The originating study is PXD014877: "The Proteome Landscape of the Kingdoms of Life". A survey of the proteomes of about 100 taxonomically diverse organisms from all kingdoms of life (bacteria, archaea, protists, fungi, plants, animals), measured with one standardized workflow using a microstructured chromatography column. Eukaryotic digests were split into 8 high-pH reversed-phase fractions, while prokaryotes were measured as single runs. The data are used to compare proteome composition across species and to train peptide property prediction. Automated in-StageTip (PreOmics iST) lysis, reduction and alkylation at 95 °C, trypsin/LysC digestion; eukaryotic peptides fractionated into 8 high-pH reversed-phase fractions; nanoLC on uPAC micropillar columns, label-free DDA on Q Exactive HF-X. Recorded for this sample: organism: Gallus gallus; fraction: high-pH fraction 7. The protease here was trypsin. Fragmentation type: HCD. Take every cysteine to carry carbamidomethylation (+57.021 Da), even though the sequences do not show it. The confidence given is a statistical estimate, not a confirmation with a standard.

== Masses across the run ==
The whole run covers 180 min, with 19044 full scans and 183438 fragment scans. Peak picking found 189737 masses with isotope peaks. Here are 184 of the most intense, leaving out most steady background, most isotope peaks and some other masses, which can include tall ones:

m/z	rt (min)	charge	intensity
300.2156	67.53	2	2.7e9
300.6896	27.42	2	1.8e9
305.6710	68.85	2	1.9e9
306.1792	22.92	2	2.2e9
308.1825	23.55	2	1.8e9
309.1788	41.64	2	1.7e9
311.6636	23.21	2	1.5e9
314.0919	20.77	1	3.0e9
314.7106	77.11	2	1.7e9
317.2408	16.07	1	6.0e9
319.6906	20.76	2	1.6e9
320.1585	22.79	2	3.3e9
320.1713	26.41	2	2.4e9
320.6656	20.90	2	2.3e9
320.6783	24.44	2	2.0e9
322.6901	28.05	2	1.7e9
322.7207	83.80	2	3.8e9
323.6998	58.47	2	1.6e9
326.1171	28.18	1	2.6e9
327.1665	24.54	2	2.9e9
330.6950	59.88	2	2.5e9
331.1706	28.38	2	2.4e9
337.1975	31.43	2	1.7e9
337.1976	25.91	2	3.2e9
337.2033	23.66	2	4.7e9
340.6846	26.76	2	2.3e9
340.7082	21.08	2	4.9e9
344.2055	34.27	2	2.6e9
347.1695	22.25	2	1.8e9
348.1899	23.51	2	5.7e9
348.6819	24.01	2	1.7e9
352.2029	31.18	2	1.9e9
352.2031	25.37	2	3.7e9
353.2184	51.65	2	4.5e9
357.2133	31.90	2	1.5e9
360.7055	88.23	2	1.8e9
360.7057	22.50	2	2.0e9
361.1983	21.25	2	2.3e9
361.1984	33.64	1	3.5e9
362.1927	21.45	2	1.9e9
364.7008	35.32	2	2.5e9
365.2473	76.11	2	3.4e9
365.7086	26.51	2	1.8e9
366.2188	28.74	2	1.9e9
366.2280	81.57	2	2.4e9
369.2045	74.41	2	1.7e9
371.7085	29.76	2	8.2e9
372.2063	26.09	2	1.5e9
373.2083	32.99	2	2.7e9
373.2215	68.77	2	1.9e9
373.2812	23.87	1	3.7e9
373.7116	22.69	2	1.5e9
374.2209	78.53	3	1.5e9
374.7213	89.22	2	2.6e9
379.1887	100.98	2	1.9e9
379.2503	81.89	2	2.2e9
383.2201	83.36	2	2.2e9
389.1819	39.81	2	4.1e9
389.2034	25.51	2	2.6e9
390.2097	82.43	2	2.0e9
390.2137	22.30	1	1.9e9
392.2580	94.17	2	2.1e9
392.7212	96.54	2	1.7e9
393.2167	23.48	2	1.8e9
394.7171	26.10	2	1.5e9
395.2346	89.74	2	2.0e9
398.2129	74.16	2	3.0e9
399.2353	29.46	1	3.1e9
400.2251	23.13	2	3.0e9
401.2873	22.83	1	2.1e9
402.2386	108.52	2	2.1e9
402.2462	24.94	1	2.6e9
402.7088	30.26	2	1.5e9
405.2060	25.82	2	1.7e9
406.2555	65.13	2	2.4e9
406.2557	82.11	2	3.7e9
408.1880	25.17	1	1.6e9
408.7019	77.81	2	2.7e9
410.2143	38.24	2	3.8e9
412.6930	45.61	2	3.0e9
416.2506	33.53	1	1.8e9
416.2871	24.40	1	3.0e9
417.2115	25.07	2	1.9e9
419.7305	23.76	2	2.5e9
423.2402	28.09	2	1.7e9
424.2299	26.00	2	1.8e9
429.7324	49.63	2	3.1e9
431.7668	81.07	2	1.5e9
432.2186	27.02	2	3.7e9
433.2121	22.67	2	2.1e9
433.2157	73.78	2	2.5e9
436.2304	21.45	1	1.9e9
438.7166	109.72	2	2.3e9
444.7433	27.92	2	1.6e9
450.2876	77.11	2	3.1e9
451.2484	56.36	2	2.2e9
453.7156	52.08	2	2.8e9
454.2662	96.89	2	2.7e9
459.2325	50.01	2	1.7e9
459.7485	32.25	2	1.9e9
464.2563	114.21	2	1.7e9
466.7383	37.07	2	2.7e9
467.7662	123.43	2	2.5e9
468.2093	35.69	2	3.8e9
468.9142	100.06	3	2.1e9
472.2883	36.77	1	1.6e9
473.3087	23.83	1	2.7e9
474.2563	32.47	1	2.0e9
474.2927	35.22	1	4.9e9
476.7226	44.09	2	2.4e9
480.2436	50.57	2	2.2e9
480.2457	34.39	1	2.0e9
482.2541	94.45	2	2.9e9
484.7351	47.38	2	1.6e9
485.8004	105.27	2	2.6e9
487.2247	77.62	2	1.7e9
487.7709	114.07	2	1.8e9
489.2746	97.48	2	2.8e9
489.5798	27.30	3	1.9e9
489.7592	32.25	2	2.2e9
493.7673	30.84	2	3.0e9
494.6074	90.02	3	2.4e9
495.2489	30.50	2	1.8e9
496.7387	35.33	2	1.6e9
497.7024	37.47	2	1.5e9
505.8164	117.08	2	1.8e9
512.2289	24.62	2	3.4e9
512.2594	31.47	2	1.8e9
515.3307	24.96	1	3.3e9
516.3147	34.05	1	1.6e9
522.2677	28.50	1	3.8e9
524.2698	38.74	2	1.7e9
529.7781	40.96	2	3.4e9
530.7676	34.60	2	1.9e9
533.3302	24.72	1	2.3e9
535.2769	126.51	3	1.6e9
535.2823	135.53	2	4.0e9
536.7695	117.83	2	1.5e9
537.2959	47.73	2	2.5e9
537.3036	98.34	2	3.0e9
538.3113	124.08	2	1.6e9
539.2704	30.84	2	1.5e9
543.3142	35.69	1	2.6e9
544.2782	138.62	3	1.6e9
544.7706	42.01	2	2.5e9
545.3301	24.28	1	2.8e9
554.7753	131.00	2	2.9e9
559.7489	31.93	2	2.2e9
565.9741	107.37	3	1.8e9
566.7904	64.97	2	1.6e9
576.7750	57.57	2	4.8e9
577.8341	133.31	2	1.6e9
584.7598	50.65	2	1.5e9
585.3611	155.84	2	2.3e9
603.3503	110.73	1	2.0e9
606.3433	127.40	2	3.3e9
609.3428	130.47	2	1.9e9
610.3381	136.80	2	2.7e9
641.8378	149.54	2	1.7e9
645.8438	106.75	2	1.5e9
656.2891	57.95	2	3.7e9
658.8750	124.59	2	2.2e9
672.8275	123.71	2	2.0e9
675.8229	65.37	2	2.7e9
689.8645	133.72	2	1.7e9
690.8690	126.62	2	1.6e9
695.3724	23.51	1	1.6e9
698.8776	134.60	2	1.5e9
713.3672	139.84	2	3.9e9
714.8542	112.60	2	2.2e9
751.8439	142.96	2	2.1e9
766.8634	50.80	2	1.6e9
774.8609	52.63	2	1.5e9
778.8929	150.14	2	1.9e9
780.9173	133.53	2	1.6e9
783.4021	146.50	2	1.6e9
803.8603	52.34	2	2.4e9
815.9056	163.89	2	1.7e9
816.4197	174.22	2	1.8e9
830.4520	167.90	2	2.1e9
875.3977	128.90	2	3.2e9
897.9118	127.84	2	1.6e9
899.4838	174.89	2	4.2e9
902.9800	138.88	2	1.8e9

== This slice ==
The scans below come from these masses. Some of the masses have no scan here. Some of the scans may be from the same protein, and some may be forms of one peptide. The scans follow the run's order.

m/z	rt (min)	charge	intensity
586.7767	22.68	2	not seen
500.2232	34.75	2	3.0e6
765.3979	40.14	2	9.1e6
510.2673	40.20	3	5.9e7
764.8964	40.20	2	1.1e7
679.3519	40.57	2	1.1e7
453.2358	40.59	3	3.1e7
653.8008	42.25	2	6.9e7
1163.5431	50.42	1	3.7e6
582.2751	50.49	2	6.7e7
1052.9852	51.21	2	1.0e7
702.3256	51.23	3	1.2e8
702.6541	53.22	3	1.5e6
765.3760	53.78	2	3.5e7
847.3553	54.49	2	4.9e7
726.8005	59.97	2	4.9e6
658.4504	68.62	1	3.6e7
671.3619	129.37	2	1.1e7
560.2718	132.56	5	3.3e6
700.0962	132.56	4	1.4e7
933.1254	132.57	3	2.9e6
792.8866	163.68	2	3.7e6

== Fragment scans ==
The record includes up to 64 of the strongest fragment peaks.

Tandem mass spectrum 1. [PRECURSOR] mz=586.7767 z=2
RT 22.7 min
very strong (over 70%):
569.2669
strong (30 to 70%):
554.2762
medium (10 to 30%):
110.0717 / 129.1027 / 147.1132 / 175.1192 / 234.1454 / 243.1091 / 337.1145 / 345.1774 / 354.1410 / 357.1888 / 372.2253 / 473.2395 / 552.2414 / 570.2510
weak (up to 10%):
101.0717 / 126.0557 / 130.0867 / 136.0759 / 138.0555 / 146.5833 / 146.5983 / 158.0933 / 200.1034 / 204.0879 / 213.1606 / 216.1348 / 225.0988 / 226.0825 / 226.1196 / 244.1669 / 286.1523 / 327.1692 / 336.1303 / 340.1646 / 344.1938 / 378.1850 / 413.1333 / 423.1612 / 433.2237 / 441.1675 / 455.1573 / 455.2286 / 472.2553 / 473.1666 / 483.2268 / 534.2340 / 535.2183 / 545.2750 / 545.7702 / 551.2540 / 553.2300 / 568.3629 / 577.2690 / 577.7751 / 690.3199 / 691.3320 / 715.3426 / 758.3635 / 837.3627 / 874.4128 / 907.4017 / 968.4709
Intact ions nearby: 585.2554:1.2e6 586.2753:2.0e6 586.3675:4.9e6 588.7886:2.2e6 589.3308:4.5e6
Rank 1: RFEQEM[+15.9949]TSK picked at isotope +1 0.85; something unlisted 0.15
Protein: non-specific serine/threonine protein kinase (SLK, A0A8V0ZPM4)
Interpreted peaks:
mz,ion
147.1132,y1
234.1454,y2
433.2237,b3
690.3199,b5
837.3627,b6
129.1027,y1-H2O
130.0867,y1-NH3
216.1348,y2-H2O
874.4128,b7-CH4SO
554.2762,precursor-CH4SO(2+)
577.2690,precursor-H2O(2+)
101.0717,Imm-Q
577.7751,precursor-H2O(2+) isotope

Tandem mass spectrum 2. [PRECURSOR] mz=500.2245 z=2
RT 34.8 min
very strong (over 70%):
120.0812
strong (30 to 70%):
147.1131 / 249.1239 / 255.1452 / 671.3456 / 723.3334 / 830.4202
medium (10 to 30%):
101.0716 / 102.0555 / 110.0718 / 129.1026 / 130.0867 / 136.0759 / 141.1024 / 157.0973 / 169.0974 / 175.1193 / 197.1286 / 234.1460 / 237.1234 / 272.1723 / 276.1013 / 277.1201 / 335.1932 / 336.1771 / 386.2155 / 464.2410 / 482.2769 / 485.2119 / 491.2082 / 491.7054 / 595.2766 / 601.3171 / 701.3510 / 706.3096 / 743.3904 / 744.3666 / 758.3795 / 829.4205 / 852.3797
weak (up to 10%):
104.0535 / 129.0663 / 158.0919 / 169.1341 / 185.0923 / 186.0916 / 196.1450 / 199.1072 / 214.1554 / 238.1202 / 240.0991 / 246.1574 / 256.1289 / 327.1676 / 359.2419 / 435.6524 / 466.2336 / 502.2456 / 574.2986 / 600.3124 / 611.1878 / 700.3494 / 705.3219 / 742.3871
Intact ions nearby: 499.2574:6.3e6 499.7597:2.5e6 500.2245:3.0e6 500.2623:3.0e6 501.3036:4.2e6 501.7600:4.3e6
Rank 1: FEQEMTSK 0.99
Protein: non-specific serine/threonine protein kinase (SLK, A0A8V0ZPM4)
Interpreted peaks:
mz,ion
147.1131,y1
234.1460,y2
335.1932,y3
466.2336,y4
595.2766,y5
723.3334,y6
852.3797,y7
277.1201,b2
129.1026,y1-H2O
130.0867,y1-NH3
705.3219,y6-H2O
706.3096,y6-NH3
249.1239,a2
101.0716,Imm-Q
102.0555,Imm-E
104.0535,Imm-M
120.0812,Imm-F

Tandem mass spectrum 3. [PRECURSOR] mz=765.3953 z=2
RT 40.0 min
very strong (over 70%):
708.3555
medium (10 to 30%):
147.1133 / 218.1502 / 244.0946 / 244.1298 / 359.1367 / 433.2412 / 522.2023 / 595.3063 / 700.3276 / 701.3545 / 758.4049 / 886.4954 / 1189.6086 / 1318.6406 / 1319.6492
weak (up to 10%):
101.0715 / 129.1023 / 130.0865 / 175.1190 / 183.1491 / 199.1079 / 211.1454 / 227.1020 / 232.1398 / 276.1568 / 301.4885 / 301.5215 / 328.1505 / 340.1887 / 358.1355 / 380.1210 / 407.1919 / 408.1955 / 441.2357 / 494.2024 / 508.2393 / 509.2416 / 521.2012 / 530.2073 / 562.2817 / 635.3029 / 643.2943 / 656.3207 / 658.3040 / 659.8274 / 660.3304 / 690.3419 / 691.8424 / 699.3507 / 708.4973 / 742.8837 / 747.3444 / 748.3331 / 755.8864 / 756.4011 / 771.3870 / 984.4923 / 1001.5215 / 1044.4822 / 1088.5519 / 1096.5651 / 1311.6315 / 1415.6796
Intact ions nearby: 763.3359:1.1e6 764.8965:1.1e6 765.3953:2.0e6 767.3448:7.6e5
Rank 1: IPETSDKPVESQAK picked at isotope +1 0.99
Protein: non-specific serine/threonine protein kinase (SLK, A0A8V0ZPM4)
Interpreted peaks:
mz,ion
147.1133,y1
218.1502,y2
433.2412,y4
562.2817,y5
758.4049,y7
886.4954,y8
1001.5215,y9
1088.5519,y10
1189.6086,y11
595.3063,y11(2+)
1318.6406,y12
659.8274,y12(2+)
1415.6796,y13
708.3555,y13(2+)
211.1454,b2
340.1887,b3
441.2357,b4
643.2943,b6
771.3870,b7
1096.5651,b10
1311.6315,b12
656.3207,b12(2+)
691.8424,b13(2+)
129.1023,y1-H2O
130.0865,y1-NH3
984.4923,y9-NH3
699.3507,y13-H2O(2+)
183.1491,a2
755.8864,precursor-H2O(2+)
199.1079,int PE-CO
227.1020,int PE
244.1298,int DK
328.1505,int PET
530.2073,int PETSD
658.3040,int PETSDK
101.0715,Imm-Q
660.3304,y12(2+) isotope
1319.6492,y12 isotope

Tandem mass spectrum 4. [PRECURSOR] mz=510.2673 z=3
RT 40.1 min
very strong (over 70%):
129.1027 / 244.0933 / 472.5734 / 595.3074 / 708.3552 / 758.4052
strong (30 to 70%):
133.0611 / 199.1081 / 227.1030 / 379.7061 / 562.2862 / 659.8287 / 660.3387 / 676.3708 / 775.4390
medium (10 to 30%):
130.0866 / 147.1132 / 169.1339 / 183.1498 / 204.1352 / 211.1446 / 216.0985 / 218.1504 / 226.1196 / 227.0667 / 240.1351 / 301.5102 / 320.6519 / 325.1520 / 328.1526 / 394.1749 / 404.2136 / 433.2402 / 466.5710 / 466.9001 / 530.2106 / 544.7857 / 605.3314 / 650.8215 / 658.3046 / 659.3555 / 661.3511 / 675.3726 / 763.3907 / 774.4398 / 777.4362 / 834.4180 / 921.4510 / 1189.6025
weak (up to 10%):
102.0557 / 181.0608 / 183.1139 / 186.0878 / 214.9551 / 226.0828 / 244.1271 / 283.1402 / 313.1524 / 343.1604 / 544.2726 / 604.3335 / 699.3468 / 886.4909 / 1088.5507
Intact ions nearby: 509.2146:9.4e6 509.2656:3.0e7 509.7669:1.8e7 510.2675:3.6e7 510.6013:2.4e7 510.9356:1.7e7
Rank 1: IPETSDKPVESQAK 0.99
Protein: non-specific serine/threonine protein kinase (SLK, A0A8V0ZPM4)
Interpreted peaks:
mz,ion
147.1132,y1
218.1504,y2
433.2402,y4
562.2862,y5
661.3511,y6
758.4052,y7
379.7061,y7(2+)
1088.5507,y10
544.7857,y10(2+)
1189.6025,y11
595.3074,y11(2+)
659.8287,y12(2+)
708.3552,y13(2+)
472.5734,y13(3+)
211.1446,b2
129.1027,y1-H2O
130.0866,y1-NH3
544.2726,y5-H2O
650.8215,y12-H2O(2+)
699.3468,y13-H2O(2+)
183.1498,a2
328.1526,int PET
530.2106,int PETSD
658.3046,int PETSDK
102.0557,Imm-E

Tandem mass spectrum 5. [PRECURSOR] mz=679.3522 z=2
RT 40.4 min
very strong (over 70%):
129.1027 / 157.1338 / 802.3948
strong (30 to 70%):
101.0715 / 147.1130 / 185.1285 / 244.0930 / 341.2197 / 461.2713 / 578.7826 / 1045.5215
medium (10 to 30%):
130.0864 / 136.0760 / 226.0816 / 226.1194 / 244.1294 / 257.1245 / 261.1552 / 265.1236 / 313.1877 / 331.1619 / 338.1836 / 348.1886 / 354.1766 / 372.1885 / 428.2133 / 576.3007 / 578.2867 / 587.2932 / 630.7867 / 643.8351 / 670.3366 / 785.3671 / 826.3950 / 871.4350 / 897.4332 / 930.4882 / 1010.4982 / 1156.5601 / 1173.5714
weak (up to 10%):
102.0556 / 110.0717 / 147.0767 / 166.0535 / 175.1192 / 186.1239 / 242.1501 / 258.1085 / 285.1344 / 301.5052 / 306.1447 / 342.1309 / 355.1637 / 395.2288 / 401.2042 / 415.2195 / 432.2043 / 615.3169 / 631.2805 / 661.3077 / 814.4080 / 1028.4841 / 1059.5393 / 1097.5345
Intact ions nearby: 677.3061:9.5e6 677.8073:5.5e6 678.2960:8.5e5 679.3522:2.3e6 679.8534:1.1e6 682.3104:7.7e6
Rank 1: AIQDKPEDISNK 0.99
Protein: non-specific serine/threonine protein kinase (SLK, A0A8V0ZPM4)
Interpreted peaks:
mz,ion
147.1130,y1
261.1552,y2
348.1886,y3
461.2713,y4
576.3007,y5
802.3948,y7
930.4882,y8
1045.5215,y9
1173.5714,y10
587.2932,y10(2+)
643.8351,y11(2+)
185.1285,b2
313.1877,b3
428.2133,b4
897.4332,b8
1097.5345,b10
129.1027,y1-H2O
130.0864,y1-NH3
244.1294,y2-NH3
331.1619,y3-NH3
785.3671,y7-NH3
1028.4841,y9-NH3
1156.5601,y10-NH3
578.2867,y10-H2O(2+)
578.7826,y10-NH3(2+)
157.1338,a2
670.3366,precursor-H2O(2+)
242.1501,int IQ
244.0930,int QD
342.1309,int PED
372.1885,int QDK
101.0715,Imm-Q
102.0556,Imm-E

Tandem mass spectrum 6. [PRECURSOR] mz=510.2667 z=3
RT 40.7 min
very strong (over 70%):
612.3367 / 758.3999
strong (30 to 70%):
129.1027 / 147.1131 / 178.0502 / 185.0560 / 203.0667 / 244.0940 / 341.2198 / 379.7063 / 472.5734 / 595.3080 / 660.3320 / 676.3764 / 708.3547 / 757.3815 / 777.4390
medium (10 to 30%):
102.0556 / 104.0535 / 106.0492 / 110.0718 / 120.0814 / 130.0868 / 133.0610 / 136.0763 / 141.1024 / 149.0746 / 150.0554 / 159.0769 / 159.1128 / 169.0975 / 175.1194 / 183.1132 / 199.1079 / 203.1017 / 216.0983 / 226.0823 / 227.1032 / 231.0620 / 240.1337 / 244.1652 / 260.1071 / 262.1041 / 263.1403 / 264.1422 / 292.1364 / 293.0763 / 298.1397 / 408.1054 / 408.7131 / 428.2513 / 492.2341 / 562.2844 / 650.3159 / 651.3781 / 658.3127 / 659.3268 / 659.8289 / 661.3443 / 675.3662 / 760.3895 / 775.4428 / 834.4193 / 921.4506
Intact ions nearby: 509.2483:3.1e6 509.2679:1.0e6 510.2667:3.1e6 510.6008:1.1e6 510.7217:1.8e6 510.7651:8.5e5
The same precursor as scan 4. The peaks in common include that scan's y1, y5, y7, y7(2+), y11(2+), y12(2+), y13(2+) and y13(3+).
Rank 1: IPETSDKPVESQAK 0.99
Protein: non-specific serine/threonine protein kinase (SLK, A0A8V0ZPM4)
Interpreted peaks:
mz,ion
147.1131,y1
562.2844,y5
758.3999,y7
379.7063,y7(2+)
595.3080,y11(2+)
659.8289,y12(2+)
708.3547,y13(2+)
472.5734,y13(3+)
129.1027,y1-H2O
130.0868,y1-NH3
102.0556,Imm-E
660.3320,y12(2+) isotope

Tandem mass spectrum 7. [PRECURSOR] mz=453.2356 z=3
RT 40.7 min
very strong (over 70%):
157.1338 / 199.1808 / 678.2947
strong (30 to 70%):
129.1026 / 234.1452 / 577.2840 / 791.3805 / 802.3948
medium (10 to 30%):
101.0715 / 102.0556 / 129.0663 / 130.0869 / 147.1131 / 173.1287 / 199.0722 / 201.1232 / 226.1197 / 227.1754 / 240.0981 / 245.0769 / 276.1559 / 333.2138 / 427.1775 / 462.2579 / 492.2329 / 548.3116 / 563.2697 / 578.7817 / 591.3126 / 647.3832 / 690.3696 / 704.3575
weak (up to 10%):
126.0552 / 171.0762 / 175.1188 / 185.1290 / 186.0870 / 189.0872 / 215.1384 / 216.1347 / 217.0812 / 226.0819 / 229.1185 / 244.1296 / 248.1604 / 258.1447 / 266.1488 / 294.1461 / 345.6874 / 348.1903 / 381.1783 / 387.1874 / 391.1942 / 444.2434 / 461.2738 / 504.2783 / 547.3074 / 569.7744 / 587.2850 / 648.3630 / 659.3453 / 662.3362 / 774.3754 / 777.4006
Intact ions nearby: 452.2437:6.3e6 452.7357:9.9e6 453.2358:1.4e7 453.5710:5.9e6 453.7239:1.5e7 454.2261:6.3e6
Same neutral mass as scan 5, at another charge and at about the same time. Recurring here: scan 5's b2, y1, y3, y4, y7 and y10(2+).
Rank 1: AIQDKPEDISNK 0.90
Protein: non-specific serine/threonine protein kinase (SLK, A0A8V0ZPM4)
Interpreted peaks:
mz,ion
147.1131,y1
348.1903,y3
461.2738,y4
802.3948,y7
587.2850,y10(2+)
185.1290,b2
129.1026,y1-H2O
130.0869,y1-NH3
244.1296,y2-NH3
444.2434,y4-NH3
578.7817,y10-NH3(2+)
157.1338,a2
101.0715,Imm-Q
102.0556,Imm-E

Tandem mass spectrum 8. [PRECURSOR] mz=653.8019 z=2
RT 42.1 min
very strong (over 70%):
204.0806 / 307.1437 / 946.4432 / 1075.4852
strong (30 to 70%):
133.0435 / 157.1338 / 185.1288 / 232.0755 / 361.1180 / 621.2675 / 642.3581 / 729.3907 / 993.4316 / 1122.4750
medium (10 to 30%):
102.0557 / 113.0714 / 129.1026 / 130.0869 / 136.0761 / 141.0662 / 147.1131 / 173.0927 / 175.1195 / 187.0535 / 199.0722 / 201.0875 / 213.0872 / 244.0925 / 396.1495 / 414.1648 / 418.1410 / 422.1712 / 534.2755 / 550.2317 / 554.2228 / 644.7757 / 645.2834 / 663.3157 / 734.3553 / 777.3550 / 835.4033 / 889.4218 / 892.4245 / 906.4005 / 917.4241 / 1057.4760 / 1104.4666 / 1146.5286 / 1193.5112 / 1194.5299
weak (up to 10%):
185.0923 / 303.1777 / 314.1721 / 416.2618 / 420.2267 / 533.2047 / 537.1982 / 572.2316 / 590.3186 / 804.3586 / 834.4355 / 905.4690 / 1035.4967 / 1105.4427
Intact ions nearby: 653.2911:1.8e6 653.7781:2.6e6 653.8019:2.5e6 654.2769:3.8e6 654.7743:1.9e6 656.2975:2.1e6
Rank 1: LAESENENICK 0.99
Protein: non-specific serine/threonine protein kinase (SLK, A0A8V0ZPM4)
Interpreted peaks:
mz,ion
147.1131,y1
307.1437,y2
420.2267,y3
534.2755,y4
663.3157,y5
777.3550,y6
906.4005,y7
993.4316,y8
1122.4750,y9
1193.5112,y10
185.1288,b2
314.1721,b3
129.1026,y1-H2O
130.0869,y1-NH3
1104.4666,y9-H2O
1105.4427,y9-NH3
157.1338,a2
645.2834,precursor-NH3(2+)
102.0557,Imm-E
133.0435,Imm-C(cam)
Further peaks fit a co-eluting peptide: CAEGCSPELQR, charge 2, m/z 653.78; its peaks: y1 175.1195, b2 232.0755, y2 303.1777, b3 361.1180, y3 416.2618, b4 418.1410, y5 642.3581, y6 729.3907, y7 889.4218, y8 946.4432, y9 1075.4852, y10 1146.5286

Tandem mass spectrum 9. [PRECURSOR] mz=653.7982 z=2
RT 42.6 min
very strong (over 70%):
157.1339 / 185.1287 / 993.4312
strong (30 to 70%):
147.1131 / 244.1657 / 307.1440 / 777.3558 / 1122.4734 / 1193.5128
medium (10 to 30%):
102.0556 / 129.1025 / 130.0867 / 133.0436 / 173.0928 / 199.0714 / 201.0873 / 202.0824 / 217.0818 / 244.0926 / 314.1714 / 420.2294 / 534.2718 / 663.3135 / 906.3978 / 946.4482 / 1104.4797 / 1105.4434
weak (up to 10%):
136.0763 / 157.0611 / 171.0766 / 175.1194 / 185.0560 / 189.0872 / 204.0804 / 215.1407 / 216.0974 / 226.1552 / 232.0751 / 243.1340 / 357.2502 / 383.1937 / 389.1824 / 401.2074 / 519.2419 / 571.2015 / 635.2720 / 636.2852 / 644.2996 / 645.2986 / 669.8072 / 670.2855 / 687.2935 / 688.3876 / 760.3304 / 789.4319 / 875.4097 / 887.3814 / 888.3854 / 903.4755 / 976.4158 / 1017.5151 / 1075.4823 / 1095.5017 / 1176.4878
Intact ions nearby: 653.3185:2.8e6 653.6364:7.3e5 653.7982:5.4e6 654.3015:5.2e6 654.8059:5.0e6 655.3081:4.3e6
The same precursor as scan 8. The peaks in common include that scan's y3, y4, y5, y6, y7, y8, y9 and y10.
Rank 1: LAESENENICK 0.99
Protein: non-specific serine/threonine protein kinase (SLK, A0A8V0ZPM4)
Interpreted peaks:
mz,ion
147.1131,y1
307.1440,y2
420.2294,y3
534.2718,y4
663.3135,y5
777.3558,y6
389.1824,y6(2+)
906.3978,y7
993.4312,y8
1122.4734,y9
1193.5128,y10
185.1287,b2
314.1714,b3
401.2074,b4
887.3814,b8
129.1025,y1-H2O
130.0867,y1-NH3
760.3304,y6-NH3
888.3854,y7-H2O
1105.4434,y9-NH3
1176.4878,y10-NH3
383.1937,b4-H2O
157.1339,a2
173.0928,int AE-CO
189.0872,int ES-CO
199.0714,int ES-H2O
201.0873,int AE
216.0974,int EN-CO
217.0818,int ES
244.0926,int EN
102.0556,Imm-E
133.0436,Imm-C(cam)

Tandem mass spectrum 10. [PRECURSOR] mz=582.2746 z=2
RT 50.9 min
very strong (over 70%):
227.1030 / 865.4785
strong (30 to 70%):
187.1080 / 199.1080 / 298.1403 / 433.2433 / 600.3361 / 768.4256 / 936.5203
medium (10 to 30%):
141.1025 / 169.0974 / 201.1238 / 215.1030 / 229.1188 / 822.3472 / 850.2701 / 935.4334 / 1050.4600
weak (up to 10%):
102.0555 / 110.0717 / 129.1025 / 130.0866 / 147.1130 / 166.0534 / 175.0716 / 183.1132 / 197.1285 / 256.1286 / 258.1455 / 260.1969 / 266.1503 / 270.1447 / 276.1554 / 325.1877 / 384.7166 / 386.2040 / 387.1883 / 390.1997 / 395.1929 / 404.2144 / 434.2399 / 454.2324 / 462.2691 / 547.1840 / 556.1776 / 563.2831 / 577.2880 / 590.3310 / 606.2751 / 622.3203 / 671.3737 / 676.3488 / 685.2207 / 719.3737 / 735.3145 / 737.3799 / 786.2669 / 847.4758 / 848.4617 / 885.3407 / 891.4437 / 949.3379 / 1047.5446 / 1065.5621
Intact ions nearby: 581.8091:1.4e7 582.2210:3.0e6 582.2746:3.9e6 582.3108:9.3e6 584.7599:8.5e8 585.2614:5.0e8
Rank 1: IDLSESENEK 0.90
Protein: non-specific serine/threonine protein kinase (SLK, A0A8V0ZPM4)
Interpreted peaks:
mz,ion
147.1130,y1
276.1554,y2
390.1997,y3
606.2751,y5
735.3145,y6
822.3472,y7
935.4334,y8
1050.4600,y9
229.1188,b2
129.1025,y1-H2O
130.0866,y1-NH3
258.1455,y2-H2O
201.1238,a2
102.0555,Imm-E

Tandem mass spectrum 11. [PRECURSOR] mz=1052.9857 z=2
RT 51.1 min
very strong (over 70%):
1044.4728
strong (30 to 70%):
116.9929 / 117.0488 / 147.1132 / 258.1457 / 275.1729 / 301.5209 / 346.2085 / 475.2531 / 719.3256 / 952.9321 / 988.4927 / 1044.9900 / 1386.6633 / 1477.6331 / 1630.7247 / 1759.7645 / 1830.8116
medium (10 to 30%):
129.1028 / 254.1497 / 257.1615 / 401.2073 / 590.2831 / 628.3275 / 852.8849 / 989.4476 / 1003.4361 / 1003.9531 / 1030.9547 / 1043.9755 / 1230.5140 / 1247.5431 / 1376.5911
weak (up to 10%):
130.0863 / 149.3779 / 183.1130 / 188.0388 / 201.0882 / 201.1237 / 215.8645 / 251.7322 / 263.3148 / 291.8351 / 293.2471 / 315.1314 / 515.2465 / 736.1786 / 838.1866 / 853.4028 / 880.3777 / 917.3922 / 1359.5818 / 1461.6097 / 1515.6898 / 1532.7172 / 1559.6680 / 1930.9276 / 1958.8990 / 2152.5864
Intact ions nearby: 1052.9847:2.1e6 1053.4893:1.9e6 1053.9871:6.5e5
Rank 1: VTAENITEQREDEDEAQK 0.99
Protein: non-specific serine/threonine protein kinase (SLK, A0A8V0ZPM4)
Interpreted peaks:
mz,ion
147.1132,y1
275.1729,y2
346.2085,y3
475.2531,y4
590.2831,y5
719.3256,y6
1247.5431,y10
1376.5911,y11
1477.6331,y12
852.8849,y14(2+)
917.3922,y15(2+)
952.9321,y16(2+)
1003.4361,y17(2+)
201.1237,b2
401.2073,b4
515.2465,b5
628.3275,b6
1386.6633,b12
1515.6898,b13
1630.7247,b14
1759.7645,b15
880.3777,b15(2+)
1830.8116,b16
129.1028,y1-H2O
130.0863,y1-NH3
257.1615,y2-H2O
258.1457,y2-NH3
1230.5140,y10-NH3
1359.5818,y11-NH3
183.1130,b2-H2O
254.1497,b3-H2O
1043.9755,precursor-H2O(2+)
1044.4728,precursor-NH3(2+)
201.0882,int AE
315.1314,int AEN

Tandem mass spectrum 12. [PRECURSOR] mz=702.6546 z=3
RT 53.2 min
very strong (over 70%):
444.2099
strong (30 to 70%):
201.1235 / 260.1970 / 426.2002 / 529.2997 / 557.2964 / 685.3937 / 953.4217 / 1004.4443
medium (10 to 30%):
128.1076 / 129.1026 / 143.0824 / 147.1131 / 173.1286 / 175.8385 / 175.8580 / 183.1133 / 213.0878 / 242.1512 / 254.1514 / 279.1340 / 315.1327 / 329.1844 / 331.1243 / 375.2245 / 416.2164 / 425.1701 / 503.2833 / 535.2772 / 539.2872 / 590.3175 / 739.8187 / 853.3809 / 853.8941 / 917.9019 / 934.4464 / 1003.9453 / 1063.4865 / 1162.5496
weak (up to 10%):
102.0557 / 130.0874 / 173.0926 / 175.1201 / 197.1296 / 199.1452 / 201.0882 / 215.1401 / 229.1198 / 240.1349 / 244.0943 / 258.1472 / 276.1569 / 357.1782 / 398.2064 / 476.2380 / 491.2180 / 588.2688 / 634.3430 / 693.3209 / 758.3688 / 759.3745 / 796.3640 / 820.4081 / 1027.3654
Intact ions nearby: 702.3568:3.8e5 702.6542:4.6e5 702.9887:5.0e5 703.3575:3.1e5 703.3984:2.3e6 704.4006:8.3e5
Compared with scan 11, the neutral mass is about 0.99 Da heavier. The peaks in common include scan 11's b2 and y1. Moved by the same mass, divided by the ion's charge: that scan's y2 to 276.1569, y4 to 476.2380, y14(2+) to 853.3809, y15(2+) to 917.9019, y16(2+) to 953.4217.
Rank 1: VTAENITEQREDEDEAQ[+0.9840]K 0.98
Protein: non-specific serine/threonine protein kinase (SLK, A0A8V0ZPM4)
Interpreted peaks:
mz,ion
147.1131,y1
276.1569,y2
476.2380,y4
739.8187,y12(2+)
796.3640,y13(2+)
853.3809,y14(2+)
917.9019,y15(2+)
953.4217,y16(2+)
1003.9453,y17(2+)
201.1235,b2
129.1026,y1-H2O
130.0874,y1-NH3
258.1472,y2-H2O
329.1844,y3-H2O
183.1133,b2-H2O
254.1514,b3-H2O
173.1286,a2
315.1327,int AEN
357.1782,int ENI
102.0557,Imm-E
1004.4443,y17(2+) isotope

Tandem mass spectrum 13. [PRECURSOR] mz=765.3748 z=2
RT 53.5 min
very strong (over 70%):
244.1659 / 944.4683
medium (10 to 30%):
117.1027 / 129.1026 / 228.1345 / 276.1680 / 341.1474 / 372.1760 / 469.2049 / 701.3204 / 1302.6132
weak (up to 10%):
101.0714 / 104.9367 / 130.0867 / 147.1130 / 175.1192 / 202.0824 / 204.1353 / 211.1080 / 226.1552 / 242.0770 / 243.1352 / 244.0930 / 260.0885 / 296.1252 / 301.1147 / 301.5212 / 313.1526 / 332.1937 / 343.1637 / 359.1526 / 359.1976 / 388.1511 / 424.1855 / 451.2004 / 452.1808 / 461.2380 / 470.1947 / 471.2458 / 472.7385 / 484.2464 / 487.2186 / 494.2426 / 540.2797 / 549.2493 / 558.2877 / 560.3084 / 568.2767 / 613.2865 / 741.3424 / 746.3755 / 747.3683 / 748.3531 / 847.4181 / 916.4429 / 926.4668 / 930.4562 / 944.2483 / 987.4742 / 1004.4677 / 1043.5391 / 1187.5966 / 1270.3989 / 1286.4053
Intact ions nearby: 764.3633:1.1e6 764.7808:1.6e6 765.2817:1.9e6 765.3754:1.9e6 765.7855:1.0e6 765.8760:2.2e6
Rank 1: VQN[+0.9840]GSVPTGEVEQGK 0.99
Protein: non-specific serine/threonine protein kinase (SLK, A0A8V0ZPM4)
Interpreted peaks:
mz,ion
147.1130,y1
204.1353,y2
332.1937,y3
461.2380,y4
560.3084,y5
746.3755,y7
847.4181,y8
944.4683,y9
472.7385,y9(2+)
1043.5391,y10
1187.5966,y12
1302.6132,y13
228.1345,b2
343.1637,b3
487.2186,b5
129.1026,y1-H2O
130.0867,y1-NH3
926.4668,y9-H2O
211.1080,b2-NH3
469.2049,b5-H2O
470.1947,b5-NH3
568.2767,b6-H2O
242.0770,int N[+0.9840]GS-H2O
244.0930,int QN[+0.9840]
260.0885,int N[+0.9840]GS
301.1147,int QN[+0.9840]G
613.2865,int PTGEVE
101.0714,Imm-Q

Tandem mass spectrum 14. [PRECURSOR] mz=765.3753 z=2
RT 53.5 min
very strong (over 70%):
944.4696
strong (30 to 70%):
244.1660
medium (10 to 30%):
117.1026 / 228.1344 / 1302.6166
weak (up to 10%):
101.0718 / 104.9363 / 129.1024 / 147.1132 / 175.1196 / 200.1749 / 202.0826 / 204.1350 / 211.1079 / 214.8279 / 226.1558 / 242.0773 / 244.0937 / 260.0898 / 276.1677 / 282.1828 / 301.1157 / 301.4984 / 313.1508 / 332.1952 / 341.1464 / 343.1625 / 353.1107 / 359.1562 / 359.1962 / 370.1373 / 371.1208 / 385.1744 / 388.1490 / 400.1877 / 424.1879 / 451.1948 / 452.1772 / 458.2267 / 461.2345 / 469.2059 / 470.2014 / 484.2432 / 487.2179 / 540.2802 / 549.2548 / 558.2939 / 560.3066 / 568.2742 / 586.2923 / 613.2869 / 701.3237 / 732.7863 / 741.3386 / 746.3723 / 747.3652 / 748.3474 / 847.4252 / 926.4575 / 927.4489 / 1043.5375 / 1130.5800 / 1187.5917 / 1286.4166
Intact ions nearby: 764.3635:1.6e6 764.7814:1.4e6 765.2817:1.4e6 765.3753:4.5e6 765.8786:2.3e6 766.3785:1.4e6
Same precursor as scan 13 and at about the same time. Shared peaks include scan 13's y4, y5, y7, y8, y9, y10, y12 and y13.
Rank 1: VQN[+0.9840]GSVPTGEVEQGK 0.99
Protein: non-specific serine/threonine protein kinase (SLK, A0A8V0ZPM4)
Interpreted peaks:
mz,ion
147.1132,y1
204.1350,y2
332.1952,y3
461.2345,y4
560.3066,y5
746.3723,y7
847.4252,y8
944.4696,y9
1043.5375,y10
1130.5800,y11
1187.5917,y12
1302.6166,y13
228.1344,b2
343.1625,b3
400.1877,b4
487.2179,b5
586.2923,b6
129.1024,y1-H2O
926.4575,y9-H2O
927.4489,y9-NH3
211.1079,b2-NH3
469.2059,b5-H2O
568.2742,b6-H2O
558.2939,a6
242.0773,int N[+0.9840]GS-H2O
244.0937,int QN[+0.9840]
260.0898,int N[+0.9840]GS
301.1157,int QN[+0.9840]G
359.1562,int N[+0.9840]GSV
385.1744,int PTGE
388.1490,int QN[+0.9840]GS
484.2432,int PTGEV
613.2869,int PTGEVE
101.0718,Imm-Q

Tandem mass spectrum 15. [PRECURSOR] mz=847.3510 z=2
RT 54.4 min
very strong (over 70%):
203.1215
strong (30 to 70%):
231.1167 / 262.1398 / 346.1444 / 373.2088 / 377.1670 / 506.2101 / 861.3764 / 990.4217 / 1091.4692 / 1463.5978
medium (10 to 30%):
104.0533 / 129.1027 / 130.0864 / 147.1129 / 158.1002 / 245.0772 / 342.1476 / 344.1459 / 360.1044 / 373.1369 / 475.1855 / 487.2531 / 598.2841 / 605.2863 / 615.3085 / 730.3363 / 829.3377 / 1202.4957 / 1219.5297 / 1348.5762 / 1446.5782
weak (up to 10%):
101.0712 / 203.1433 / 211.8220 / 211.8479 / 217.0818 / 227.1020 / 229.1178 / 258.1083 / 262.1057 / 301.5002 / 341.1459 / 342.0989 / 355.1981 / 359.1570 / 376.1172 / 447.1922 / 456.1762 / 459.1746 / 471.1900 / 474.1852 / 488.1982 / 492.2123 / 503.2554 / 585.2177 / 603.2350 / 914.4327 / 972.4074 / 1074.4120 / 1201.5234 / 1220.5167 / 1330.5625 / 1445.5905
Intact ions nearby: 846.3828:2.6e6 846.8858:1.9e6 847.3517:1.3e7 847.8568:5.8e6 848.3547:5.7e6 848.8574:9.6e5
Rank 1: MVDEQTEMDQNPEK 0.90
Protein: non-specific serine/threonine protein kinase (SLK, A0A8V0ZPM4)
Interpreted peaks:
mz,ion
147.1129,y1
373.2088,y3
487.2531,y4
615.3085,y5
730.3363,y6
861.3764,y7
990.4217,y8
1091.4692,y9
1219.5297,y10
1348.5762,y11
1463.5978,y12
231.1167,b2
346.1444,b3
475.1855,b4
129.1027,y1-H2O
130.0864,y1-NH3
355.1981,y3-H2O
598.2841,y5-NH3
972.4074,y8-H2O
1201.5234,y10-H2O
1202.4957,y10-NH3
1330.5625,y11-H2O
1445.5905,y12-H2O
1446.5782,y12-NH3
203.1215,a2
447.1922,a4
217.0818,int DE-CO
227.1020,int PE
245.0772,int DE
258.1083,int EQ
341.1459,int NPE
344.1459,int VDE
359.1570,int EQT
373.1369,int DEQ
376.1172,int EMD
474.1852,int DEQT
488.1982,int EQTE
101.0712,Imm-Q
104.0533,Imm-M

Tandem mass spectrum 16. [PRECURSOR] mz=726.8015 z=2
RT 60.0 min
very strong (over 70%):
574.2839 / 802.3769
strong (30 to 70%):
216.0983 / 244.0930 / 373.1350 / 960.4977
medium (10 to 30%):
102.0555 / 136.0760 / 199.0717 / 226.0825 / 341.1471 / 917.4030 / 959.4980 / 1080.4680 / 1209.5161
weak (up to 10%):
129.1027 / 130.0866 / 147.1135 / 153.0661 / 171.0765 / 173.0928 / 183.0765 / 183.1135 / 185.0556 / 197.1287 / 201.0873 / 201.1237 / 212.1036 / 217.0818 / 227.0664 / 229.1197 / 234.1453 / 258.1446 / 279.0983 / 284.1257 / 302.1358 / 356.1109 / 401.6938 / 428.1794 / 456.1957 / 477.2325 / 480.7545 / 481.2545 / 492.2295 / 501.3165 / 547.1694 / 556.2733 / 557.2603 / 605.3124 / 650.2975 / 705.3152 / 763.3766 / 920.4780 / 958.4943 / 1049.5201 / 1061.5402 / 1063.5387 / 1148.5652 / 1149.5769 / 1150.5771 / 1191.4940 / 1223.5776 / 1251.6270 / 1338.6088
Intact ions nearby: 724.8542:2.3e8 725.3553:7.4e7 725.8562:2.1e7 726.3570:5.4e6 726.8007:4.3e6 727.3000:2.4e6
Rank 1: NEEYDPMPNESK 0.99
Protein: 1-phosphatidylinositol 4,5-bisphosphate phosphodiesterase gamma (PLCG2, A0A8V0XNI4)
Interpreted peaks:
mz,ion
147.1135,y1
234.1453,y2
477.2325,y4
574.2839,y5
705.3152,y6
802.3769,y7
401.6938,y7(2+)
917.4030,y8
1080.4680,y9
1209.5161,y10
244.0930,b2
373.1350,b3
129.1027,y1-H2O
130.0866,y1-NH3
556.2733,y5-H2O
557.2603,y5-NH3
1191.4940,y10-H2O
226.0825,b2-H2O
227.0664,b2-NH3
356.1109,b3-NH3
216.0983,a2
199.0717,int ES-H2O
212.1036,int PN
217.0818,int ES
279.0983,int YD
341.1471,int PNE
428.1794,int PNES
102.0555,Imm-E
136.0760,Imm-Y

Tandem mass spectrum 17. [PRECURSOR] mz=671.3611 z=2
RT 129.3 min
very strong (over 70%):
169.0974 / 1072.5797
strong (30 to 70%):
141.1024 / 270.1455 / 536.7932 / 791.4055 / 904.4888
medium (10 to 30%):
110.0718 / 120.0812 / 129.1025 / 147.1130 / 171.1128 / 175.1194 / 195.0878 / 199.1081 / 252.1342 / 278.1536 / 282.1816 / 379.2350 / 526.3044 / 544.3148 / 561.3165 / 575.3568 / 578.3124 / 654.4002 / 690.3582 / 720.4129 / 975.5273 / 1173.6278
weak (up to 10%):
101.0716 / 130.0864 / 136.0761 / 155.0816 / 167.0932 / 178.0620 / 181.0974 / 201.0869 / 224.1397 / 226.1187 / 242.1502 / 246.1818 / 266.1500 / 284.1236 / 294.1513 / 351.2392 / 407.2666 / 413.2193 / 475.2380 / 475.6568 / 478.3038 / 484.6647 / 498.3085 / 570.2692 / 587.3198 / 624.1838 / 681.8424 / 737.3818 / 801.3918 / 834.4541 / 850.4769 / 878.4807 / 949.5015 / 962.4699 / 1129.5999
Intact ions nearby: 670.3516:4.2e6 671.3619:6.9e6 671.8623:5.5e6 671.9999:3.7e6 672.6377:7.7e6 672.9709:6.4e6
Rank 1: APTPAITESWLR 0.99
Protein: 1-phosphatidylinositol 4,5-bisphosphate phosphodiesterase gamma (PLCG2, A0A8V0XNI4)
Interpreted peaks:
mz,ion
175.1194,y1
561.3165,y4
690.3582,y5
791.4055,y6
904.4888,y7
975.5273,y8
1072.5797,y9
536.7932,y9(2+)
1173.6278,y10
587.3198,y10(2+)
169.0974,b2
270.1455,b3
578.3124,y10-H2O(2+)
252.1342,b3-H2O
141.1024,a2
242.1502,a3
171.1128,int PT-CO
181.0974,int PT-H2O
199.1081,int PT
282.1816,int PAI

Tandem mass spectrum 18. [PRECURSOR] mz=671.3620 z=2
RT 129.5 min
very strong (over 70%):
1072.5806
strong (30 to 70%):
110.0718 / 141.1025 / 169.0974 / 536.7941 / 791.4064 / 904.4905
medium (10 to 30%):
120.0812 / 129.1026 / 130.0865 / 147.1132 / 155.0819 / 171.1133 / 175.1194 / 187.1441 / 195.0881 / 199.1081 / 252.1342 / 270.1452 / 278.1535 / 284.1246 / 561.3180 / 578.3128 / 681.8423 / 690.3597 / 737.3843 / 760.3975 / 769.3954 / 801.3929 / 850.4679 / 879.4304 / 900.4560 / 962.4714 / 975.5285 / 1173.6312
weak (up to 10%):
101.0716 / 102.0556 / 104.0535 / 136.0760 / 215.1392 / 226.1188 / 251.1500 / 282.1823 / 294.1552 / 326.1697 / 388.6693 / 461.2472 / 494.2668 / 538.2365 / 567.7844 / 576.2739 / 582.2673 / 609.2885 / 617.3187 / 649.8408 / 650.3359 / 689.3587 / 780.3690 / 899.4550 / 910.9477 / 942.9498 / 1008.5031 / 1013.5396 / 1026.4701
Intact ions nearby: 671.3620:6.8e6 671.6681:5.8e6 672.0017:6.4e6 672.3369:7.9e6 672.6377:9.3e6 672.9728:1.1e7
Same precursor as scan 17 and at about the same time. Recurring here: scan 17's y4, y5, y6, y7, y8, y9, y9(2+) and y10.
Rank 1: APTPAITESWLR 0.99
Protein: 1-phosphatidylinositol 4,5-bisphosphate phosphodiesterase gamma (PLCG2, A0A8V0XNI4)
Interpreted peaks:
mz,ion
175.1194,y1
561.3180,y4
690.3597,y5
791.4064,y6
904.4905,y7
975.5285,y8
1072.5806,y9
536.7941,y9(2+)
1173.6312,y10
169.0974,b2
270.1452,b3
578.3128,y10-H2O(2+)
252.1342,b3-H2O
141.1025,a2
171.1133,int PT-CO
187.1441,int IT-CO
199.1081,int PT
215.1392,int IT
282.1823,int PAI
102.0556,Imm-E

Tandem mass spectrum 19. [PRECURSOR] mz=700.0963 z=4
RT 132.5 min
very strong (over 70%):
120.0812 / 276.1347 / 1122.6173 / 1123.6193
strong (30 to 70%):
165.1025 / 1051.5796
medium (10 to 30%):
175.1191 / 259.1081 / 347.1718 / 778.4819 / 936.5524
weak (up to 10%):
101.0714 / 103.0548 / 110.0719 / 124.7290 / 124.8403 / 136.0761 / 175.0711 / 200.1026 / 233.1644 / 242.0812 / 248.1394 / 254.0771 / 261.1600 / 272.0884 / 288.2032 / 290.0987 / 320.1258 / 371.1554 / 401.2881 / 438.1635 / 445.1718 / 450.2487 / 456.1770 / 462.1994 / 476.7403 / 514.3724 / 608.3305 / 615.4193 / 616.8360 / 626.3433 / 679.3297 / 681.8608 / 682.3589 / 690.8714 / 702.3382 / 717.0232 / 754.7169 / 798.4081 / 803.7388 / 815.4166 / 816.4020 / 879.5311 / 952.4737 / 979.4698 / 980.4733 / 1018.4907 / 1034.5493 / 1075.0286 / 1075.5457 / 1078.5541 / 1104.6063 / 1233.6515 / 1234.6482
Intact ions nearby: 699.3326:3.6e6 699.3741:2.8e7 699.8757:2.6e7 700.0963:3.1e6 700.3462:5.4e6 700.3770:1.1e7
Rank 1: DSSVFILGNTDRPDASAVHLHDFQR 0.85; something unlisted 0.15
Protein: 1-phosphatidylinositol 4,5-bisphosphate phosphodiesterase gamma (PLCG2, A0A8V0XNI4)
Interpreted peaks:
mz,ion
175.1191,y1
450.2487,y3
702.3382,y5
815.4166,y6
952.4737,y7
476.7403,y7(2+)
1018.4907,y18(2+)
679.3297,y18(3+)
1075.0286,y19(2+)
717.0232,y19(3+)
754.7169,y20(3+)
803.7388,y21(3+)
290.0987,b3
816.4020,y14-NH3(2+)
272.0884,b3-H2O
371.1554,b4-H2O
175.0711,a2
101.0714,Imm-Q
110.0719,Imm-H
120.0812,Imm-F
Further peaks fit a co-eluting peptide: FQADGTYTLIIR, charge 2, m/z 699.37; its peaks: b2 276.1347, y2 288.2032, b3 347.1718, y3 401.2881, b4 462.1994, y4 514.3724, y5 615.4193, y6 778.4819, y7 879.5311, y8 936.5524, y9 1051.5796, y10 1122.6173

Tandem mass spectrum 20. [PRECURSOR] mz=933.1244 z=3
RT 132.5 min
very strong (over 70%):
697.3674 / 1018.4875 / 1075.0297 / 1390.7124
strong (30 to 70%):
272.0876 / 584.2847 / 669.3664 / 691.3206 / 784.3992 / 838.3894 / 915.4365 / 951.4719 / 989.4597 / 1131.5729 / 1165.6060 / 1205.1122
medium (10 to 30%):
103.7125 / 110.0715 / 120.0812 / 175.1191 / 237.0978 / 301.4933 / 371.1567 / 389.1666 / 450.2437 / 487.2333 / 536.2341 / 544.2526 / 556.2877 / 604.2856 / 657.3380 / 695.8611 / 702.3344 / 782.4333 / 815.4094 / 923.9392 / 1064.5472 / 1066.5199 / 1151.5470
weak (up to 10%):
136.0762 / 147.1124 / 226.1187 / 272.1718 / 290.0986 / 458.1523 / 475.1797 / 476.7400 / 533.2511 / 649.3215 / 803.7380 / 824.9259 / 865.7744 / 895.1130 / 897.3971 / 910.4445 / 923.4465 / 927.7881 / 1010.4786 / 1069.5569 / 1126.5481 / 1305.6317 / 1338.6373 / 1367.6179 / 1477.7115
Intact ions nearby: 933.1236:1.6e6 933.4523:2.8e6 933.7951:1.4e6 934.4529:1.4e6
Same neutral mass as scan 19, at another charge and at about the same time. The peaks in common include scan 19's b3, y1, y3, y5, y6, y7(2+), y18(2+) and y19(2+).
Rank 1: DSSVFILGNTDRPDASAVHLHDFQR 0.95
Protein: 1-phosphatidylinositol 4,5-bisphosphate phosphodiesterase gamma (PLCG2, A0A8V0XNI4)
Interpreted peaks:
mz,ion
175.1191,y1
450.2437,y3
702.3344,y5
815.4094,y6
476.7400,y7(2+)
824.9259,y14(2+)
1018.4875,y18(2+)
1075.0297,y19(2+)
1131.5729,y20(2+)
1205.1122,y21(2+)
865.7744,y23(3+)
290.0986,b3
389.1666,b4
536.2341,b5
649.3215,b6
1305.6317,b12
838.3894,b16(2+)
923.4465,b18(2+)
923.9392,y16-H2O(2+)
1066.5199,y19-NH3(2+)
272.0876,b3-H2O
371.1567,b4-H2O
110.0715,Imm-H
120.0812,Imm-F
Further peaks fit a co-eluting peptide: GSENSPQTLLFSATCPR, charge 2, m/z 932.94; its peaks: y2 272.1718, b5 475.1797, y4 533.2511, y5 604.2856, y6 691.3206, y8 951.4719, y10 1165.6060, y12 1390.7124

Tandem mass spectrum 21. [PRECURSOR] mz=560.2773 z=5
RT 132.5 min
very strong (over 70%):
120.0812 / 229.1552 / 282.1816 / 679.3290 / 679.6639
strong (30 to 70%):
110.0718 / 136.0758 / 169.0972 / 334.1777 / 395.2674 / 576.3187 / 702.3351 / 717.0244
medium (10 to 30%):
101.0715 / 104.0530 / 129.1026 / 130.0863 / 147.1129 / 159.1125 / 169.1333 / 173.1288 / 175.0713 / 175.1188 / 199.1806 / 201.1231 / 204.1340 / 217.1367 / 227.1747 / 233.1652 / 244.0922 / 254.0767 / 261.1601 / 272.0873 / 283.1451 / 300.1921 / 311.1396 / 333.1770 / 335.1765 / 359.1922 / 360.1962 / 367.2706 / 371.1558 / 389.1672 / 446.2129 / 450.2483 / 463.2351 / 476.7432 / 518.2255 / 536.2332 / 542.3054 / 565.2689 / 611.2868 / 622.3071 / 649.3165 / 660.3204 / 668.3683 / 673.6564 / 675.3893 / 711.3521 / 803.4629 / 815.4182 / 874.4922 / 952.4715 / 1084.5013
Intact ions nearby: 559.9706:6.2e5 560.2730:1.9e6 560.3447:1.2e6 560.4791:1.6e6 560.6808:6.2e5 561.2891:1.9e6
Same neutral mass as scan 20, at another charge and at about the same time. Shared peaks include scan 20's b4, b5, b6, y1, y3, y5, y6 and y7(2+).
Rank 1: DSSVFILGNTDRPDASAVHLHDFQR 0.95
Protein: 1-phosphatidylinositol 4,5-bisphosphate phosphodiesterase gamma (PLCG2, A0A8V0XNI4)
Interpreted peaks:
mz,ion
175.1188,y1
450.2483,y3
565.2689,y4
283.1451,y4(2+)
702.3351,y5
815.4182,y6
952.4715,y7
476.7432,y7(2+)
622.3071,y16(3+)
660.3204,y17(3+)
679.3290,y18(3+)
717.0244,y19(3+)
389.1672,b4
536.2332,b5
649.3165,b6
272.0873,b3-H2O
371.1558,b4-H2O
518.2255,b5-H2O
175.0713,a2
334.1777,int SVF
101.0715,Imm-Q
110.0718,Imm-H
120.0812,Imm-F
679.6639,y18(3+) isotope

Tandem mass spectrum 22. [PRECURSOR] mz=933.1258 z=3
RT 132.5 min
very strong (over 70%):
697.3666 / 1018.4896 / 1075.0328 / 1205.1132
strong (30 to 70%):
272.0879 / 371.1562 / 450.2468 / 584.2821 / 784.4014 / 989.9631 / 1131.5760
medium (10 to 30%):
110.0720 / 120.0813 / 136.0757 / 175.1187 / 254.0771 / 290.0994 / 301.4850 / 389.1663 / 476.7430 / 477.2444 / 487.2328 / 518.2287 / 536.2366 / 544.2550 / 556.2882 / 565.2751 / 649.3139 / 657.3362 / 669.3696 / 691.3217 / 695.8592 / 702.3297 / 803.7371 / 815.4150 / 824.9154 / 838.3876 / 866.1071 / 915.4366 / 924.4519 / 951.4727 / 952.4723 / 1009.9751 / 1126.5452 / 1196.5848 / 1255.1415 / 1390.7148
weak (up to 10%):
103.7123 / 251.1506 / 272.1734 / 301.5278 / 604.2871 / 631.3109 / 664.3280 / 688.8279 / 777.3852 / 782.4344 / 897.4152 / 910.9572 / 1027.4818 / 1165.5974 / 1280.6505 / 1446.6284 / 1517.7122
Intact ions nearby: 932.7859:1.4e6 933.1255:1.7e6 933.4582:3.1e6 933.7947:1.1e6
Same neutral mass as scan 19, in a different charge state and at about the same time. The peaks in common include that scan's y1, y3, y5, y6, y7, y7(2+), y18(2+) and y19(2+).
Rank 1: DSSVFILGNTDRPDASAVHLHDFQR 0.95
Protein: 1-phosphatidylinositol 4,5-bisphosphate phosphodiesterase gamma (PLCG2, A0A8V0XNI4)
Interpreted peaks:
mz,ion
175.1187,y1
450.2468,y3
565.2751,y4
702.3297,y5
815.4150,y6
952.4723,y7
476.7430,y7(2+)
1280.6505,y11
824.9154,y14(2+)
989.9631,y17(2+)
1018.4896,y18(2+)
1075.0328,y19(2+)
1131.5760,y20(2+)
1205.1132,y21(2+)
290.0994,b3
389.1663,b4
536.2366,b5
649.3139,b6
1517.7122,b14
838.3876,b16(2+)
924.4519,y16-NH3(2+)
1009.9751,y18-NH3(2+)
1196.5848,y21-NH3(2+)
272.0879,b3-H2O
371.1562,b4-H2O
518.2287,b5-H2O
631.3109,b6-H2O
251.1506,int HL
110.0720,Imm-H
120.0813,Imm-F
477.2444,y7(2+) isotope
Further peaks fit a co-eluting peptide: GSENSPQTLLFSATCPR, charge 2, m/z 932.94; its peaks: y2 272.1734, y5 604.2871, y6 691.3217, y8 951.4727, y10 1165.5974, y12 1390.7148

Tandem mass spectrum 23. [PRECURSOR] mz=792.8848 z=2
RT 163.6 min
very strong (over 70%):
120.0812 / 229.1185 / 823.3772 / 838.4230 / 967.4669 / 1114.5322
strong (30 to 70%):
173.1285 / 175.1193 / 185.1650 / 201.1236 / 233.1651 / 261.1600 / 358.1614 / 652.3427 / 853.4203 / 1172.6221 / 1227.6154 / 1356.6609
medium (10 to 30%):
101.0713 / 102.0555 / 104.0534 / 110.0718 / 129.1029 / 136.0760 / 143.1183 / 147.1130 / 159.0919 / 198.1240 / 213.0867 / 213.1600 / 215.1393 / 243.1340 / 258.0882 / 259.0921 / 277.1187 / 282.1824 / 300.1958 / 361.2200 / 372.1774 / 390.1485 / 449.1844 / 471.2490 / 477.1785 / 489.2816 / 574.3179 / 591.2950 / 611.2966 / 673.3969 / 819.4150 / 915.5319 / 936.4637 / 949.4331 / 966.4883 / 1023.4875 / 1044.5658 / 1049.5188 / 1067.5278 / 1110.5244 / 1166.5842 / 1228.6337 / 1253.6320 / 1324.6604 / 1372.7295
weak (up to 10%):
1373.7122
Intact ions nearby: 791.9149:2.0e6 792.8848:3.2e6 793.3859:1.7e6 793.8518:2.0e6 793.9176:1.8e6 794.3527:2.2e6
Rank 1: VEELFEWYQSVR 0.99
Protein: 1-phosphatidylinositol 4,5-bisphosphate phosphodiesterase gamma (PLCG2, A0A8V0XNI4)
Interpreted peaks:
mz,ion
175.1193,y1
361.2200,y3
489.2816,y4
652.3427,y5
838.4230,y6
967.4669,y7
1114.5322,y8
1227.6154,y9
1356.6609,y10
229.1185,b2
358.1614,b3
471.2490,b4
201.1236,a2
215.1393,int EL-CO
233.1651,int LF-CO
243.1340,int EL
259.0921,int EE
261.1600,int LF
277.1187,int FE
372.1774,int EEL
101.0713,Imm-Q
102.0555,Imm-E
120.0812,Imm-F
136.0760,Imm-Y
159.0919,Imm-W

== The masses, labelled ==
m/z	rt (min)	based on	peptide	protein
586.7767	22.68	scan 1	RFEQEM[+15.9949]TSK picked at isotope +1	SLK
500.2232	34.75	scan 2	FEQEMTSK	SLK
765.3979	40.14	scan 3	IPETSDKPVESQAK picked at isotope +1	SLK
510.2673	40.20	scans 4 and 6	IPETSDKPVESQAK	SLK
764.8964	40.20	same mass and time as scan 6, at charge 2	IPETSDKPVESQAK	SLK
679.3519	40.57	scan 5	AIQDKPEDISNK	SLK
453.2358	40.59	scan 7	AIQDKPEDISNK	SLK
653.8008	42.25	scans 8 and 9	LAESENENICK	SLK
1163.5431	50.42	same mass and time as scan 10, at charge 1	IDLSESENEK	SLK
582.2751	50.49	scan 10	IDLSESENEK	SLK
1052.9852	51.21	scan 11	VTAENITEQREDEDEAQK	SLK
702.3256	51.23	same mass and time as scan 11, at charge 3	VTAENITEQREDEDEAQK	SLK
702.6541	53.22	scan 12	VTAENITEQREDEDEAQ[+0.9840]K	SLK
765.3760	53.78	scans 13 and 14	VQN[+0.9840]GSVPTGEVEQGK	SLK
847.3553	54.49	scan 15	MVDEQTEMDQNPEK	SLK
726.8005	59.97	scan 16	NEEYDPMPNESK	PLCG2
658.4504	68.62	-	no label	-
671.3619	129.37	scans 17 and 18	APTPAITESWLR	PLCG2
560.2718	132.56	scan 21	DSSVFILGNTDRPDASAVHLHDFQR	PLCG2
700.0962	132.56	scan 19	DSSVFILGNTDRPDASAVHLHDFQR	PLCG2
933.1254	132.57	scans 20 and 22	DSSVFILGNTDRPDASAVHLHDFQR	PLCG2
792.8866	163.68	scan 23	VEELFEWYQSVR	PLCG2

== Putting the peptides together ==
- Scans 1, 2, 3, 4, 5, 6, 7, 8, 9, 10, 11, 12, 13, 14 and 15: 9 peptides of non-specific serine/threonine protein kinase (SLK, A0A8V0ZPM4). These scans cover residues 412-426, 514-541, 591-604, 630-640, 661-686 and 884-892 of its 1226 residues.
- Scans 16, 17, 18, 19, 20, 21, 22 and 23: 4 peptides of 1-phosphatidylinositol 4,5-bisphosphate phosphodiesterase gamma (PLCG2, A0A8V0XNI4). These scans cover residues 189-200, 277-301, 946-957 and 1098-1109 of its 1318 residues.